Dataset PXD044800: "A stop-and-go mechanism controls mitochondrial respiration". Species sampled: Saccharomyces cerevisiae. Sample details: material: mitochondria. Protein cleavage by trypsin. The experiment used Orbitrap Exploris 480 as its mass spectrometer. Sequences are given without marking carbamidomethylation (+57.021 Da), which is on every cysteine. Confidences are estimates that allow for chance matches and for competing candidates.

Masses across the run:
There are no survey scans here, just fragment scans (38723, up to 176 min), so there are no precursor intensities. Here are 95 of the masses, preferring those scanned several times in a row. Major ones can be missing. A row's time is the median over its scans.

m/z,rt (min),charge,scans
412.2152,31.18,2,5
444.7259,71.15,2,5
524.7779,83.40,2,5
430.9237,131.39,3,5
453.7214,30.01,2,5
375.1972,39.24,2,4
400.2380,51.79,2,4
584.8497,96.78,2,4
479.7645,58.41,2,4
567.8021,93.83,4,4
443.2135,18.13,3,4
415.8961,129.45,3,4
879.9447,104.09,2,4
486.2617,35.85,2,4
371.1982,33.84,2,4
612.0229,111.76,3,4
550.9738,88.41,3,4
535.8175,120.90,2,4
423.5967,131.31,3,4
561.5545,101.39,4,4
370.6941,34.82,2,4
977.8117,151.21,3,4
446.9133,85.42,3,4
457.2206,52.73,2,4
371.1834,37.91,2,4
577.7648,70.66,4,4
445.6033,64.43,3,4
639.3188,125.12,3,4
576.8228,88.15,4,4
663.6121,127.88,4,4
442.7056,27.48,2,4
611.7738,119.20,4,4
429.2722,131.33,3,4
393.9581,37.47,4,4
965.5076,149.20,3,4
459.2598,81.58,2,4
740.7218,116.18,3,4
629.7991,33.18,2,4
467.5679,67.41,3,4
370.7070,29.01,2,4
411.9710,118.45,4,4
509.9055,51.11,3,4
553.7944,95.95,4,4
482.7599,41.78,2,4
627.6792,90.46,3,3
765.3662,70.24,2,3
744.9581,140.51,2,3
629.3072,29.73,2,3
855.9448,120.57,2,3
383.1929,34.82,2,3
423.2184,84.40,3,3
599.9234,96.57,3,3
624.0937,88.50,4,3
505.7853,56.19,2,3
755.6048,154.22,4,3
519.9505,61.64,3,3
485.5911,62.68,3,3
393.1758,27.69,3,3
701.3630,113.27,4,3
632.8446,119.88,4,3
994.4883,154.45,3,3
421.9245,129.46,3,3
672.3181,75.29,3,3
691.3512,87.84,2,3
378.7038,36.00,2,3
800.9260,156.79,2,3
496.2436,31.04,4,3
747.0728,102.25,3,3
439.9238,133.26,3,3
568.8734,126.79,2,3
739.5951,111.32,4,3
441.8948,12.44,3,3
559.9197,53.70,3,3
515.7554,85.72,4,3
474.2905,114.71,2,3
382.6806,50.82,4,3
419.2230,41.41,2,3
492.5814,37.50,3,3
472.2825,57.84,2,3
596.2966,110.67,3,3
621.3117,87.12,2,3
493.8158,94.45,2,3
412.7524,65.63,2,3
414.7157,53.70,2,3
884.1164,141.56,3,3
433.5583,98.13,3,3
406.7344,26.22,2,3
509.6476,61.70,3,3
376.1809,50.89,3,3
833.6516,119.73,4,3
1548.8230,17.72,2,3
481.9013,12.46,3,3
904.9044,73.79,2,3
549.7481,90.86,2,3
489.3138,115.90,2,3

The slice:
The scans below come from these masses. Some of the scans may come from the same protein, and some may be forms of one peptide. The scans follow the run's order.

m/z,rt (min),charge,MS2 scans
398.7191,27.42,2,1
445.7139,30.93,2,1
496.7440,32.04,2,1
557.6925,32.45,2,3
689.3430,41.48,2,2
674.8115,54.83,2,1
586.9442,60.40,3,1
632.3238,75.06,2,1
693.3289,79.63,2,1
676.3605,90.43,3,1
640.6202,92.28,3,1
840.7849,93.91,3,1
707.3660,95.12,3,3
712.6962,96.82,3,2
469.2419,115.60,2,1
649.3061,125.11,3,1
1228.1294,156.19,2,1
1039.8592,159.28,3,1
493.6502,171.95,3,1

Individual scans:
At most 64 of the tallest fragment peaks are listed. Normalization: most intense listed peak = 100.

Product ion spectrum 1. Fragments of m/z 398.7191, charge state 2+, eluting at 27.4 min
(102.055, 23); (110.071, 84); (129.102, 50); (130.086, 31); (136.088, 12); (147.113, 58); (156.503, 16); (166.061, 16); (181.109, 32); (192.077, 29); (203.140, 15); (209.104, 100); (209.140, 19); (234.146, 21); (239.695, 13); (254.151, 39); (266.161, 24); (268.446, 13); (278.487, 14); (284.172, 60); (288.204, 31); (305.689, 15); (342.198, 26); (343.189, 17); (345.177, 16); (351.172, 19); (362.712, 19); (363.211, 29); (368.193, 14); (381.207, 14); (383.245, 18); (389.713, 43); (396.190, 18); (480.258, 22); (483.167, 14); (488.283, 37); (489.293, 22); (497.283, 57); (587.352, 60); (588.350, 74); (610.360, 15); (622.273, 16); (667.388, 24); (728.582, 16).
Putative IDs:
1) EGINVHK | confident, 98%
Protein: Glutathione reductase (GLR1, P41921)
Fragment assignments: 102.055 a1 | 110.071 Imm-H | 129.102 y1-18 | 130.086 y1-17 | 147.113 y1 | 266.161 y2-18 | 284.172 y2 | 305.689 y5(2+) | 383.245 y3 | 389.713 p-18(2+) | 396.190 b4-18 | 480.258 y4-17 | 497.283 y4 | 610.360 y5 | 667.388 y6

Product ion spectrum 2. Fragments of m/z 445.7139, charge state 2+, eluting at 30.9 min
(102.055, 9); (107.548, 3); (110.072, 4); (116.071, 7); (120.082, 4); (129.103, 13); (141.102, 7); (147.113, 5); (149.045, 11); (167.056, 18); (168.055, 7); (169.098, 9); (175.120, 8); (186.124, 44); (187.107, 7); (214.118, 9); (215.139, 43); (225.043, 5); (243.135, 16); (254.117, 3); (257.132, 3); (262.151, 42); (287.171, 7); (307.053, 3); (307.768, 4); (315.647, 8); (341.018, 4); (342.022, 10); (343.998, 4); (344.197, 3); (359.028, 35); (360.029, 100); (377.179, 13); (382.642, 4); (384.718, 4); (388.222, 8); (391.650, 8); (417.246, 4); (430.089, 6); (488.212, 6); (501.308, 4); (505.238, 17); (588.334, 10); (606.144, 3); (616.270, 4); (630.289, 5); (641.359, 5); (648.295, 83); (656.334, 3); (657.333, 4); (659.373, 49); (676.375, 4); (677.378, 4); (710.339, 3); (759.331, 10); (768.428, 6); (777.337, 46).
Putative IDs: unidentified

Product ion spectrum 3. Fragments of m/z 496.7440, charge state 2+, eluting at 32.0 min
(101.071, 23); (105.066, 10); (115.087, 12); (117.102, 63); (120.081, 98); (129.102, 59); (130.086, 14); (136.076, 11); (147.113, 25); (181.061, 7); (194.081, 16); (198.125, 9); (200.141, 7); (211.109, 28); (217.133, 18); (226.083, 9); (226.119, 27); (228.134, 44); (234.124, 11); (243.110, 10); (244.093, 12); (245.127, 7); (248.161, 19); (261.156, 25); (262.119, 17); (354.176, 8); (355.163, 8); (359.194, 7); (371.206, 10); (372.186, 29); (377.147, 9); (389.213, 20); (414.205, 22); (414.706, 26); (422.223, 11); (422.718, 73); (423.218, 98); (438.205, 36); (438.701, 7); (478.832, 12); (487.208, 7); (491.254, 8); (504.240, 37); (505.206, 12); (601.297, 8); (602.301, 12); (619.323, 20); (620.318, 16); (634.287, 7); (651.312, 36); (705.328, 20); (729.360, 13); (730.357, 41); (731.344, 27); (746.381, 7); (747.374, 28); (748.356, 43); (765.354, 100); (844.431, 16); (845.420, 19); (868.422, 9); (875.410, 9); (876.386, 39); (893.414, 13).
Putative IDs:
1) VQNFDQNK | confident, 99%
Protein: Methyltransferase OMS1, mitochondrial (OMS1, Q06668)
Fragment assignments: 101.071 Imm-Q | 120.081 Imm-F | 129.102 y1-18 | 130.086 y1-17 | 147.113 y1 | 200.141 a2 | 211.109 b2-17 | 228.134 b2 | 261.156 y2 | 371.206 y3-18 | 372.186 y3-17 | 377.147 NFD internal | 389.213 y3 | 438.205 y7-18(2+) | 438.701 y7-17(2+) | 487.208 y4-17 | 504.240 y4 | 505.206 QNFD internal | 634.287 y5-17 | 651.312 y5 | 765.354 y6 | 875.410 y7-18 | 876.386 y7-17 | 893.414 y7

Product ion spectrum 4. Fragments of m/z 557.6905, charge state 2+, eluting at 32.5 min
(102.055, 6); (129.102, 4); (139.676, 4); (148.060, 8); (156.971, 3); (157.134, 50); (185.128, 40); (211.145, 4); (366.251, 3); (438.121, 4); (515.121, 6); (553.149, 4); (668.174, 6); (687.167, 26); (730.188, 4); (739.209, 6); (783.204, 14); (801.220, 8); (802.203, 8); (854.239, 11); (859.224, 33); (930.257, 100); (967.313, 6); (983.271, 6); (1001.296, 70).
Putative IDs:
1) IAAGDGDDDDE, carrying a sodium ion in place of a proton (+21.982 Da) at an undetermined site | fairly confident, 90%
Protein: Cytochrome b-c1 complex subunit 9, mitochondrial (QCR9, P22289)
Fragment assignments: 102.055 Imm-E | 148.060 y1 | 157.134 a2 | 185.128 b2 | 515.121 y4 | 687.167 y6 | 802.203 y7 | 859.224 y8 | 930.257 y9 | 967.313 b10 | 983.271 y10-18 | 1001.296 y10

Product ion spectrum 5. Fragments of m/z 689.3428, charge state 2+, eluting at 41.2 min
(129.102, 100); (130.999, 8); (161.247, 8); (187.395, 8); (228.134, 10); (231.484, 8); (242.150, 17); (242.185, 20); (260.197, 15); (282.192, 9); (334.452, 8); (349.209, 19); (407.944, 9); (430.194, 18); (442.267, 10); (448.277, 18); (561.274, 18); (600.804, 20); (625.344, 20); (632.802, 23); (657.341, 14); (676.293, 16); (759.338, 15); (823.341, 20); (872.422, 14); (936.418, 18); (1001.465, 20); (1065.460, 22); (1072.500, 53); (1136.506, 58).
Putative IDs:
1) LKAELM(+15.99)DQSGNR | confident, 99%
Protein: Uncharacterized mitochondrial membrane protein FMP10 (FMP10, P40098)
Fragment assignments: 242.185 b2 | 442.267 b4 | 561.274 y5 | 600.804 y11-64(2+) | 632.802 y11(2+) | 657.341 p-64(2+) | 676.293 y6 | 759.338 y7-64 | 823.341 y7 | 872.422 y8-64 | 936.418 y8 | 1001.465 y9-64 | 1065.460 y9 | 1072.500 b10-17 | 1136.506 y10

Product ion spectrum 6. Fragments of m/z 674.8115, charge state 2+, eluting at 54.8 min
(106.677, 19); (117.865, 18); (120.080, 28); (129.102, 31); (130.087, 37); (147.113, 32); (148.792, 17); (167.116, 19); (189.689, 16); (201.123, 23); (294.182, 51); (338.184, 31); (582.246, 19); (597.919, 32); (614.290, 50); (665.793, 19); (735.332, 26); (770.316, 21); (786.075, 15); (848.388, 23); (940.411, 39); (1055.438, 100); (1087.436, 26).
Putative IDs:
1) DINRDPNDDFK | fairly confident, 90%
Protein: Mitochondrial inner membrane i-AAA protease supercomplex subunit MGR3 (MGR3, Q04472)
Fragment assignments: 120.080 Imm-F | 129.102 y1-18 | 130.087 y1-17 | 147.113 y1 | 201.123 a2 | 294.182 y2 | 614.290 b5 | 735.332 y6 | 940.411 b8 | 1055.438 b9

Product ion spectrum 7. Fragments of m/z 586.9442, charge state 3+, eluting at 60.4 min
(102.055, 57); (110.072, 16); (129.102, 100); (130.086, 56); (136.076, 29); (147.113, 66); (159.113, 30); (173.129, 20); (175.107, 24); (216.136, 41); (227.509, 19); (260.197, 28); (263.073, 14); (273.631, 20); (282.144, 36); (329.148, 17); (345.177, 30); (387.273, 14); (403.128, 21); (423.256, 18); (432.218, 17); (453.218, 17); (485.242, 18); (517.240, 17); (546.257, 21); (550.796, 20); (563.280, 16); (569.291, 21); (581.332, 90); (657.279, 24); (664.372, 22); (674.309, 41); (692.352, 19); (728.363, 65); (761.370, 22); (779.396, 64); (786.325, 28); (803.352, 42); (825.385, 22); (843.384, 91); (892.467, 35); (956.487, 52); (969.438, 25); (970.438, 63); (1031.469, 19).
Putative IDs:
1) SKESNQELDM(+15.99)GTYIK | confident, 99%
Protein: Mitochondrial inner membrane i-AAA protease supercomplex subunit MGR3 (MGR3, Q04472)
Fragment assignments: 102.055 Imm-E | 129.102 y1-18 | 130.086 y1-17 | 136.076 Imm-Y | 147.113 y1 | 216.136 b2 | 260.197 y2 | 273.631 b5(2+) | 329.148 b6-17(2+) | 345.177 b3 | 423.256 y3 | 546.257 b5 | 581.332 y5 | 657.279 b6-17 | 664.372 y6-64 | 674.309 b6 | 728.363 y6 | 779.396 y7-64 | 786.325 b7-17 | 803.352 b7 | 825.385 y7-18 | 843.384 y7 | 956.487 y8 | 1031.469 b9

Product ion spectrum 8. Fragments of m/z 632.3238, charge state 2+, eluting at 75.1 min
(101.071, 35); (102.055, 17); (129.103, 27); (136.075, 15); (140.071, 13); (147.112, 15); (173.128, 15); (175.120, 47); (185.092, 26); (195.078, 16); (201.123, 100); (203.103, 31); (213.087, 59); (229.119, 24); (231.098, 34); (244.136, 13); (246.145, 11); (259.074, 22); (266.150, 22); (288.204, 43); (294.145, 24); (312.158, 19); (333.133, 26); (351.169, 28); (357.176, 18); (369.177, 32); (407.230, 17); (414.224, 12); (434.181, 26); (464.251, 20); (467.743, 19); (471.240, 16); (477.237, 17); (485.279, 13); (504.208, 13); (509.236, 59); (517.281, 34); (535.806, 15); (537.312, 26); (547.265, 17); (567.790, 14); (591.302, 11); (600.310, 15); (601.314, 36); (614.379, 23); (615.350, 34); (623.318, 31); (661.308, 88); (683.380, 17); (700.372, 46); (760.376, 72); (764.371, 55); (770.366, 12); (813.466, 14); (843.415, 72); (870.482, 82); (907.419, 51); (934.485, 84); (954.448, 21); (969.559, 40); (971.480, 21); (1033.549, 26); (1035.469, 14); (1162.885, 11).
Putative IDs:
1) ETVGLYHLGM(+15.99)K | confident, 99%
Protein: Uncharacterized mitochondrial membrane protein FMP10 (FMP10, P40098)
Fragment assignments: 102.055 a1 | 129.103 y1-18 | 136.075 Imm-Y | 147.112 y1 | 203.103 a2 | 213.087 b2-18 | 231.098 b2 | 294.145 y2 | 312.158 b3-18 | 351.169 y3 | 369.177 b4-18 | 464.251 y4 | 467.743 y8(2+) | 485.279 y9-64(2+) | 517.281 y9(2+) | 537.312 y5-64 | 601.314 y5 | 623.318 p-18(2+) | 700.372 y6-64 | 764.371 y6 | 870.482 y8-64 | 934.485 y8 | 1033.549 y9

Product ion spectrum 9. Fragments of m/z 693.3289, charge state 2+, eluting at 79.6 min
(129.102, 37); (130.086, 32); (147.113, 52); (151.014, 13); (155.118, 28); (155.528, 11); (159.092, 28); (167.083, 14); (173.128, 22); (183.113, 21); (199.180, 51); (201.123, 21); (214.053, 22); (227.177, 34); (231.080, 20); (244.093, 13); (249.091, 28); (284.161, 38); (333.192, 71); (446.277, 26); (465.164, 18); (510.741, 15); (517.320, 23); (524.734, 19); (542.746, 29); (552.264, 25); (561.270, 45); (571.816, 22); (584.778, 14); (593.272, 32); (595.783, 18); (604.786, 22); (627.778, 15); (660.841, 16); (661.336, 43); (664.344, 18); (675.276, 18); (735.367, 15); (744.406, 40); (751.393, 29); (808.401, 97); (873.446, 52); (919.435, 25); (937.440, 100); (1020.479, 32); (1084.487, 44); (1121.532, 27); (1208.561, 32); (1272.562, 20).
Putative IDs:
1) ISTM(+15.99)EGSM(+15.99)ALWK | confident, 99%
Protein: Mitochondrial RNA-splicing protein MRS4 (MRS4, P23500)
Fragment assignments: 129.102 y1-18 | 130.086 y1-17 | 147.113 y1 | 159.092 Imm-W | 173.128 a2 | 183.113 b2-18 | 201.123 b2 | 231.080 TM(+15.99)-18 internal | 249.091 TM(+15.99) internal | 284.161 b3-18 | 333.192 y2 | 446.277 y3 | 465.164 STM(+15.99)E internal | 517.320 y4 | 542.746 y9(2+) | 561.270 y10-64(2+) | 593.272 y10(2+) | 627.778 y11-18(2+) | 664.344 y5 | 744.406 y7-64 | 751.393 y6 | 808.401 y7 | 873.446 y8-64 | 919.435 y8-18 | 937.440 y8 | 1020.479 y9-64 | 1084.487 y9 | 1121.532 y10-64 | 1208.561 y11-64 | 1272.562 y11

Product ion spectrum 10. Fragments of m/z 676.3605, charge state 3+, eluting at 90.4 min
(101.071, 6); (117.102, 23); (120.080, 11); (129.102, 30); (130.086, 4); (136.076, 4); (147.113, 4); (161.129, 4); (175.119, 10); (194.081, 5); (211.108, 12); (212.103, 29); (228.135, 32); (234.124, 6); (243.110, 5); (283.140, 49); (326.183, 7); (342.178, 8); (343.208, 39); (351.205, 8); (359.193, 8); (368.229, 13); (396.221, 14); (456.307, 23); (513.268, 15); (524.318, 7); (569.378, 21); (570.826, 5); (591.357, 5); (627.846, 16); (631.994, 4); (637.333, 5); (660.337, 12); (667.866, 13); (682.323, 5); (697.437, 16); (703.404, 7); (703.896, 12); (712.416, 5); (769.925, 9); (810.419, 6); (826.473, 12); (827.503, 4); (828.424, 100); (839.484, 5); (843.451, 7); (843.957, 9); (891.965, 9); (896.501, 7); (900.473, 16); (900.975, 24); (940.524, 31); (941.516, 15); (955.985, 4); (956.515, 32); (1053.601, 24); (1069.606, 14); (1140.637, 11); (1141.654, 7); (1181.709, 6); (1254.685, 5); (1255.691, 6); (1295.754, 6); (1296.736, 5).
Compared with scan 3, the neutral mass is about 1034.59 Da heavier. Shared peaks include scan 3's b2. Moved by the same mass: scan 3's y1 to 1181.709 (y10 here), y2 to 1295.754 (y11 here).
Putative IDs:
1) VQNFDQNKLNEQILPAR | confident, 99%
Protein: Methyltransferase OMS1, mitochondrial (OMS1, Q06668)
Fragment assignments: 101.071 Imm-Q | 120.080 Imm-F | 175.119 y1 | 211.108 b2-17 | 228.135 b2 | 326.183 y3-17 | 342.178 b3 | 343.208 y3 | 569.378 y5 | 591.357 y10(2+) | 697.437 y6 | 703.404 y12-18(2+) | 703.896 y12-17(2+) | 712.416 y12(2+) | 769.925 y13(2+) | 826.473 y7 | 843.451 y14(2+) | 843.957 y14(2+)+i | 891.965 y15-17(2+) | 900.473 y15(2+) | 900.975 y15(2+)+i | 940.524 y8 | 955.985 y16-17(2+) | 1053.601 y9 | 1181.709 y10 | 1295.754 y11

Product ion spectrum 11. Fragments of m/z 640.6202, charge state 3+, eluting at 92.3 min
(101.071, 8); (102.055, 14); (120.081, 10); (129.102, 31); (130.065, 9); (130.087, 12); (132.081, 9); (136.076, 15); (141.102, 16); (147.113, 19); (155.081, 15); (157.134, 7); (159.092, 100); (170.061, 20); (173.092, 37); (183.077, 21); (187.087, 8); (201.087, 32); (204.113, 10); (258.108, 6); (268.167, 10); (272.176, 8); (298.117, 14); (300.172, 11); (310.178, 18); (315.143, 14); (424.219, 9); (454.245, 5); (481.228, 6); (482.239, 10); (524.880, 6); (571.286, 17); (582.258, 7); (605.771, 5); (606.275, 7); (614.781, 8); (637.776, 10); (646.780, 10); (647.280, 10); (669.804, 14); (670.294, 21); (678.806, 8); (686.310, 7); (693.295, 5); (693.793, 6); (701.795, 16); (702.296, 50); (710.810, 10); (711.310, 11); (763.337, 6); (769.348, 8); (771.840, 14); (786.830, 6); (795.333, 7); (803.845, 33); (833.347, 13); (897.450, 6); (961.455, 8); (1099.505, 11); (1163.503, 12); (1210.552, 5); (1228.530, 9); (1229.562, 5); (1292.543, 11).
Putative IDs:
1) EAIWQESDKM(+15.99)DFNYK | confident, 99%
Protein: Mitochondrial inner membrane i-AAA protease supercomplex subunit MGR3 (MGR3, Q04472)
Fragment assignments: 101.071 Imm-Q | 102.055 a1 | 120.081 Imm-F | 129.102 y1-18 | 130.087 y1-17 | 136.076 Imm-Y | 147.113 y1 | 159.092 Imm-W | 173.092 a2 | 183.077 b2-18 | 201.087 b2 | 258.108 QE internal | 272.176 IW-28 internal | 300.172 IW internal | 310.178 y2 | 315.143 WQ internal | 424.219 y3 | 481.228 y7(2+) | 482.239 b4-18 | 571.286 y4 | 582.258 y9(2+) | 614.781 y10-64(2+) | 637.776 y10-18(2+) | 646.780 y10(2+) | 647.280 y10(2+)+i | 678.806 y11-64(2+) | 686.310 y5 | 701.795 y11-18(2+) | 702.296 y11-17(2+) | 710.810 y11(2+) | 711.310 y11(2+)+i | 769.348 y6-64 | 795.333 y12-17(2+) | 803.845 y12(2+) | 833.347 y6 | 897.450 y7-64 | 961.455 y7 | 1099.505 y9-64 | 1163.503 y9 | 1292.543 y10

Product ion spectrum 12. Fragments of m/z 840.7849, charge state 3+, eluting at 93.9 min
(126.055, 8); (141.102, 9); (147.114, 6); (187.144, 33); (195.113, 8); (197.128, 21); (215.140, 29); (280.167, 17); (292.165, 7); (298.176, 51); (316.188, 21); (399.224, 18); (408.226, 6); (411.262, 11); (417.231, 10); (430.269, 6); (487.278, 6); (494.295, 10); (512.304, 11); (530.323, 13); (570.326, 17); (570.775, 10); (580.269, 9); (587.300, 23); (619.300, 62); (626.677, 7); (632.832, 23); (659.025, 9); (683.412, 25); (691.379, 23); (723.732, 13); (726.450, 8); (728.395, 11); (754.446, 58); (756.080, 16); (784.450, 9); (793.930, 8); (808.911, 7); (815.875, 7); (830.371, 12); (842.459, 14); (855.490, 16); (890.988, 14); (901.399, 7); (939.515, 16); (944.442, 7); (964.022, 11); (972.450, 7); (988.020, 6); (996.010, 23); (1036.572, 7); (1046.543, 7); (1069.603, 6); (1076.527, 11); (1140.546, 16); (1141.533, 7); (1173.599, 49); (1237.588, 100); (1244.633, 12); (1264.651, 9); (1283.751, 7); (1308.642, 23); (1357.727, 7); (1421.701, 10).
Putative IDs:
1) GITTLTPVSTKLAPPAAASYSQAM(+15.99)K | fairly confident, 90%
Protein: Protein MMF1, mitochondrial (MMF1, P40185)
Fragment assignments: 147.114 y1 | 280.167 TPV-18 internal | 298.176 TPV internal | 316.188 ITT internal | 408.226 PPAAA internal | 411.262 LTPV internal | 430.269 STKL internal | 570.775 y11(2+) | 580.269 y5 | 587.300 y12-64(2+) | 619.300 y12(2+) | 830.371 y7 | 901.399 y8 | 972.450 y9 | 1140.546 y11 | 1173.599 y12-64 | 1237.588 y12 | 1244.633 y13-64 | 1283.751 b13 | 1308.642 y13 | 1421.701 y14

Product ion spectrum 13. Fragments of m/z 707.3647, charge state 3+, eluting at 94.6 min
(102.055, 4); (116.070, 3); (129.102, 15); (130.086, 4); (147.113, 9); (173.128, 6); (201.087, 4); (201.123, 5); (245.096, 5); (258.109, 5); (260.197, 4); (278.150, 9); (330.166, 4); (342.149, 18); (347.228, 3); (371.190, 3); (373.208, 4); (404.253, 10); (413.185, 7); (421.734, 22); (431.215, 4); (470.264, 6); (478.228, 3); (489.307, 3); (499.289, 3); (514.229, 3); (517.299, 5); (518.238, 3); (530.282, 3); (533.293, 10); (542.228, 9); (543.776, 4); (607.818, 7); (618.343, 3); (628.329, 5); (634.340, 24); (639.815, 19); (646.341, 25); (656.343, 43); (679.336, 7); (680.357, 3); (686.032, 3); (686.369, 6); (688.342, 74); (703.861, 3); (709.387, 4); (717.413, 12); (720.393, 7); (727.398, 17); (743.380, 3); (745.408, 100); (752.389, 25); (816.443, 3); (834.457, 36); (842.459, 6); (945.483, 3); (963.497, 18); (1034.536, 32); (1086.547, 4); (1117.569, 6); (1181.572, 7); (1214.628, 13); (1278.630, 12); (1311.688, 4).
Putative IDs:
1) MSAQKAPKWYPSEDVAALK | fairly confident, 85%
Protein: Large ribosomal subunit protein eL6A (RPL6A, Q02326)
Fragment assignments: 102.055 Imm-E | 129.102 y1-18 | 130.086 y1-17 | 147.113 y1 | 260.197 y2 | 373.208 y7(2+) | 421.734 b8(2+) | 639.815 y11(2+) | 679.336 b12-18(2+) | 688.342 b12(2+) | 703.861 y12(2+) | 727.398 y7-18 | 743.380 y13-18(2+) | 745.408 y7 | 752.389 y13(2+) | 842.459 b8 | 1278.630 y11

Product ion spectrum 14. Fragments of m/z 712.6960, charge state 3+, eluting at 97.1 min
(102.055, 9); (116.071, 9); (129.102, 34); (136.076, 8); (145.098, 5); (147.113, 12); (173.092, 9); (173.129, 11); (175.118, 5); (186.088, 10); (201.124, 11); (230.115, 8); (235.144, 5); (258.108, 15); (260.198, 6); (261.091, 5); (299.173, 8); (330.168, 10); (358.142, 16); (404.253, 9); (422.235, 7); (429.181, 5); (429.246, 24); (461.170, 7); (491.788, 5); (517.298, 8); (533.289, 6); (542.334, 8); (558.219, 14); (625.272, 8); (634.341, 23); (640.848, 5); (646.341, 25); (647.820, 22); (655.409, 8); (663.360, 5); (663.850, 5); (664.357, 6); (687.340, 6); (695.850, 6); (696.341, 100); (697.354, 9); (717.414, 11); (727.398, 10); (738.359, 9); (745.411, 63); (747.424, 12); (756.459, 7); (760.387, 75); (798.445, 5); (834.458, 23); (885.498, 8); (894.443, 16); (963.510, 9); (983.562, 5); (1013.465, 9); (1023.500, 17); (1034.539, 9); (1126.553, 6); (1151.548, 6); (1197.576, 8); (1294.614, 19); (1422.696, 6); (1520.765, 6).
Putative IDs: unknown

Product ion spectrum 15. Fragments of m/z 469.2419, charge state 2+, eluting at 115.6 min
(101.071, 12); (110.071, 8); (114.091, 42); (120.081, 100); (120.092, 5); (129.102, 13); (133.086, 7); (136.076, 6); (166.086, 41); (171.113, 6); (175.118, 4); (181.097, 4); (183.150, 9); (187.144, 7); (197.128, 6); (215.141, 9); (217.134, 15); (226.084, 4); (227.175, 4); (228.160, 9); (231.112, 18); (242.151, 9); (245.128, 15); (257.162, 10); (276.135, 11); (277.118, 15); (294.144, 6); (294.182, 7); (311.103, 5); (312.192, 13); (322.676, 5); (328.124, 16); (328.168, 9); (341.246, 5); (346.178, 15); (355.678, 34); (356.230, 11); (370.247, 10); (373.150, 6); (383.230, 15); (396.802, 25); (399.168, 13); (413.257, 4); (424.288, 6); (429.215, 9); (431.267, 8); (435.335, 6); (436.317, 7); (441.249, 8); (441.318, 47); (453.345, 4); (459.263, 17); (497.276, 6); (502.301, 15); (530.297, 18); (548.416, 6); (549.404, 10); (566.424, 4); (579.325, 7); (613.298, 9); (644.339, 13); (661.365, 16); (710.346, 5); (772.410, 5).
Putative IDs:
1) FPTLANQF | confident, 99%
Protein: Uncharacterized mitochondrial membrane protein FMP10 (FMP10, P40098)
Fragment assignments: 101.071 Imm-Q | 120.081 Imm-F | 166.086 y1 | 217.134 a2 | 245.128 b2 | 276.135 y2-18 | 277.118 y2-17 | 294.144 y2 | 294.182 PTL-18 internal | 312.192 PTL internal | 328.168 b3-18 | 346.178 b3 | 383.230 PTLA internal | 431.267 a4 | 441.249 b4-18 | 459.263 b4 | 502.301 a5 | 530.297 b5 | 644.339 b6 | 772.410 b7

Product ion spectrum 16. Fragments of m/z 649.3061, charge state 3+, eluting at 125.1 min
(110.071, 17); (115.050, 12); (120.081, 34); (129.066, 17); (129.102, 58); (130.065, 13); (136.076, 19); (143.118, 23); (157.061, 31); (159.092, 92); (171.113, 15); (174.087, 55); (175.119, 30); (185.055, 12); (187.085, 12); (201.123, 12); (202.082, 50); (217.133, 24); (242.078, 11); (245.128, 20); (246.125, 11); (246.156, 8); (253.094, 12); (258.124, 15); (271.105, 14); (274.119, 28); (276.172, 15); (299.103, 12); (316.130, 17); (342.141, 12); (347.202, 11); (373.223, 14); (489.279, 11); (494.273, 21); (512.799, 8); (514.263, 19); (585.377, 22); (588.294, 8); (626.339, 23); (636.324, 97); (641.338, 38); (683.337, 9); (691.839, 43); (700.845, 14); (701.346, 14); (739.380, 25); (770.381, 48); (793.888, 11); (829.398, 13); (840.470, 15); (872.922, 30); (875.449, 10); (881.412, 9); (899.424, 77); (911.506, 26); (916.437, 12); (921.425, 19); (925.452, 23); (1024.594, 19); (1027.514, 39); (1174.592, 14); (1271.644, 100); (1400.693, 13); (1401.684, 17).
Putative IDs:
1) NSSAWEPFKEEFFTAR | confident, 99%
Protein: Mitochondrial inner membrane i-AAA protease supercomplex subunit MGR3 (MGR3, Q04472)
Fragment assignments: 120.081 Imm-F | 159.092 Imm-W | 174.087 a2 | 175.119 y1 | 185.055 b2-17 | 202.082 b2 | 217.133 PF-28 internal | 245.128 PF internal | 246.156 y2 | 258.124 AW internal | 271.105 b3-18 | 276.172 FK internal | 316.130 WE internal | 342.141 b4-18 | 347.202 y3 | 373.223 PFK internal | 494.273 y4 | 514.263 y8(2+) | 636.324 y10(2+) | 641.338 y5 | 691.839 y11-18(2+) | 700.845 y11(2+) | 701.346 y11(2+)+i | 770.381 y6 | 793.888 y12(2+) | 829.398 y13(2+) | 872.922 y14(2+) | 881.412 y7-18 | 899.424 y7 | 916.437 y15(2+) | 1027.514 y8 | 1174.592 y9 | 1271.644 y10 | 1400.693 y11

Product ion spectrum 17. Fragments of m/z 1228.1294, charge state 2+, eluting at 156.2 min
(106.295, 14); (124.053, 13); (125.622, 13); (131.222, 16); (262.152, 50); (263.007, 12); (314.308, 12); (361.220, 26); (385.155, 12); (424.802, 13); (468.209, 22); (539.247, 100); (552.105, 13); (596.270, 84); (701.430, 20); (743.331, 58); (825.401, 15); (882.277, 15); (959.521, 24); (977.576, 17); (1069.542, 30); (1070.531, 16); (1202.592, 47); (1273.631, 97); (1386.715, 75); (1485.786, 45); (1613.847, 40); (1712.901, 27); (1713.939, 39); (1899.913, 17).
Putative IDs:
1) (-17.03)-QLENAGFVQVIANEEENLLVSR | confident, 99%
Protein: Uncharacterized mitochondrial membrane protein FMP10 (FMP10, P40098)
Fragment assignments: 262.152 y2 | 361.220 y3 | 468.209 b4 | 539.247 b5 | 596.270 b6 | 701.430 y6 | 743.331 b7 | 959.521 y8 | 1069.542 b10 | 1070.531 y9-18 | 1202.592 y10 | 1273.631 y11 | 1386.715 y12 | 1485.786 y13 | 1613.847 y14 | 1712.901 y15

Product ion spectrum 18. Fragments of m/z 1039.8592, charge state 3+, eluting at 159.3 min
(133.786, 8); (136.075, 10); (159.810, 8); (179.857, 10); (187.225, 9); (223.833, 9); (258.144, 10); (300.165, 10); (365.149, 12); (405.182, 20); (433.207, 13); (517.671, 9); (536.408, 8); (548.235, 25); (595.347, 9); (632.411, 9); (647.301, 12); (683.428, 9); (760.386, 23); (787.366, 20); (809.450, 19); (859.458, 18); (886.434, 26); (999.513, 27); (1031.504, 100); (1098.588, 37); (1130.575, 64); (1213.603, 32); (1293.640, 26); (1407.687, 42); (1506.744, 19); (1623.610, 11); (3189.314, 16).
Putative IDs:
1) VTGM(+15.99)PGDLVLVDPSTIVNYVGDVLVDEER | confident, 99%
Protein: Mitochondrial inner membrane protease subunit 1 (IMP1, P28627)
Fragment assignments: 136.075 Imm-Y | 258.144 b3 | 405.182 b4 | 433.207 y3 | 548.235 y4 | 595.347 PGDLVL internal | 647.301 y5 | 760.386 y6 | 787.366 b8 | 859.458 y7 | 886.434 b9 | 999.513 b10 | 1031.504 y9 | 1098.588 b11 | 1130.575 y10 | 1213.603 b12 | 1293.640 y11 | 1407.687 y12 | 1506.744 y13

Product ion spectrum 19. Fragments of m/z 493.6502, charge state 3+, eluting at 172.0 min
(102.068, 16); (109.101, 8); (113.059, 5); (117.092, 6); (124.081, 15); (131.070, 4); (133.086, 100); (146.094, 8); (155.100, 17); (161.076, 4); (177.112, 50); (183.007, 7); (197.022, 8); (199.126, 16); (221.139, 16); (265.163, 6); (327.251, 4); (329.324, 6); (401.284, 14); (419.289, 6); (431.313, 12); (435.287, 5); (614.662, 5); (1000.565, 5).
Putative IDs: no confident match

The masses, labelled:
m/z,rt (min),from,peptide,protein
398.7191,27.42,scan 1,EGINVHK,GLR1
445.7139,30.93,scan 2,unknown,-
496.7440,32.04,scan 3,VQNFDQNK,OMS1
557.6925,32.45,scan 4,IAAGDGDDDDE + a sodium ion in place of a proton (+21.982 Da) (site open),QCR9
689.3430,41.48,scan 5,LKAELM(+15.99)DQSGNR,FMP10
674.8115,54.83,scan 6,DINRDPNDDFK,MGR3
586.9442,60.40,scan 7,SKESNQELDM(+15.99)GTYIK,MGR3
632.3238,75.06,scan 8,ETVGLYHLGM(+15.99)K,FMP10
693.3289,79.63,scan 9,ISTM(+15.99)EGSM(+15.99)ALWK,MRS4
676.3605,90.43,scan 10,VQNFDQNKLNEQILPAR,OMS1
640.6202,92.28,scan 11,EAIWQESDKM(+15.99)DFNYK,MGR3
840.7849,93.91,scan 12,GITTLTPVSTKLAPPAAASYSQAM(+15.99)K,MMF1
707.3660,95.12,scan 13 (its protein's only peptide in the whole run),MSAQKAPKWYPSEDVAALK,RPL6A (rests on one peptide)
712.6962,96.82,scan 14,unknown,-
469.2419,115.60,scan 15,FPTLANQF,FMP10
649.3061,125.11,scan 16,NSSAWEPFKEEFFTAR,MGR3
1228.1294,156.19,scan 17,(-17.03)-QLENAGFVQVIANEEENLLVSR,FMP10
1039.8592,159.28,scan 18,VTGM(+15.99)PGDLVLVDPSTIVNYVGDVLVDEER,IMP1
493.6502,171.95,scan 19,unknown,-

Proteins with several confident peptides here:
- Scans 3 and 10: 2 peptides of Methyltransferase OMS1, mitochondrial (OMS1, Q06668). These scans cover residues 188-204 of its 471 residues.
- Scans 5, 8, 15 and 17: 4 peptides of Uncharacterized mitochondrial membrane protein FMP10 (FMP10, P40098). These scans cover residues 89-110, 132-142, 189-196 and 213-224 of its 244 residues.
- Scans 6, 7, 11 and 16: 4 peptides of Mitochondrial inner membrane i-AAA protease supercomplex subunit MGR3 (MGR3, Q04472). These scans cover residues 114-128, 261-271, 294-309 and 376-390 of its 501 residues.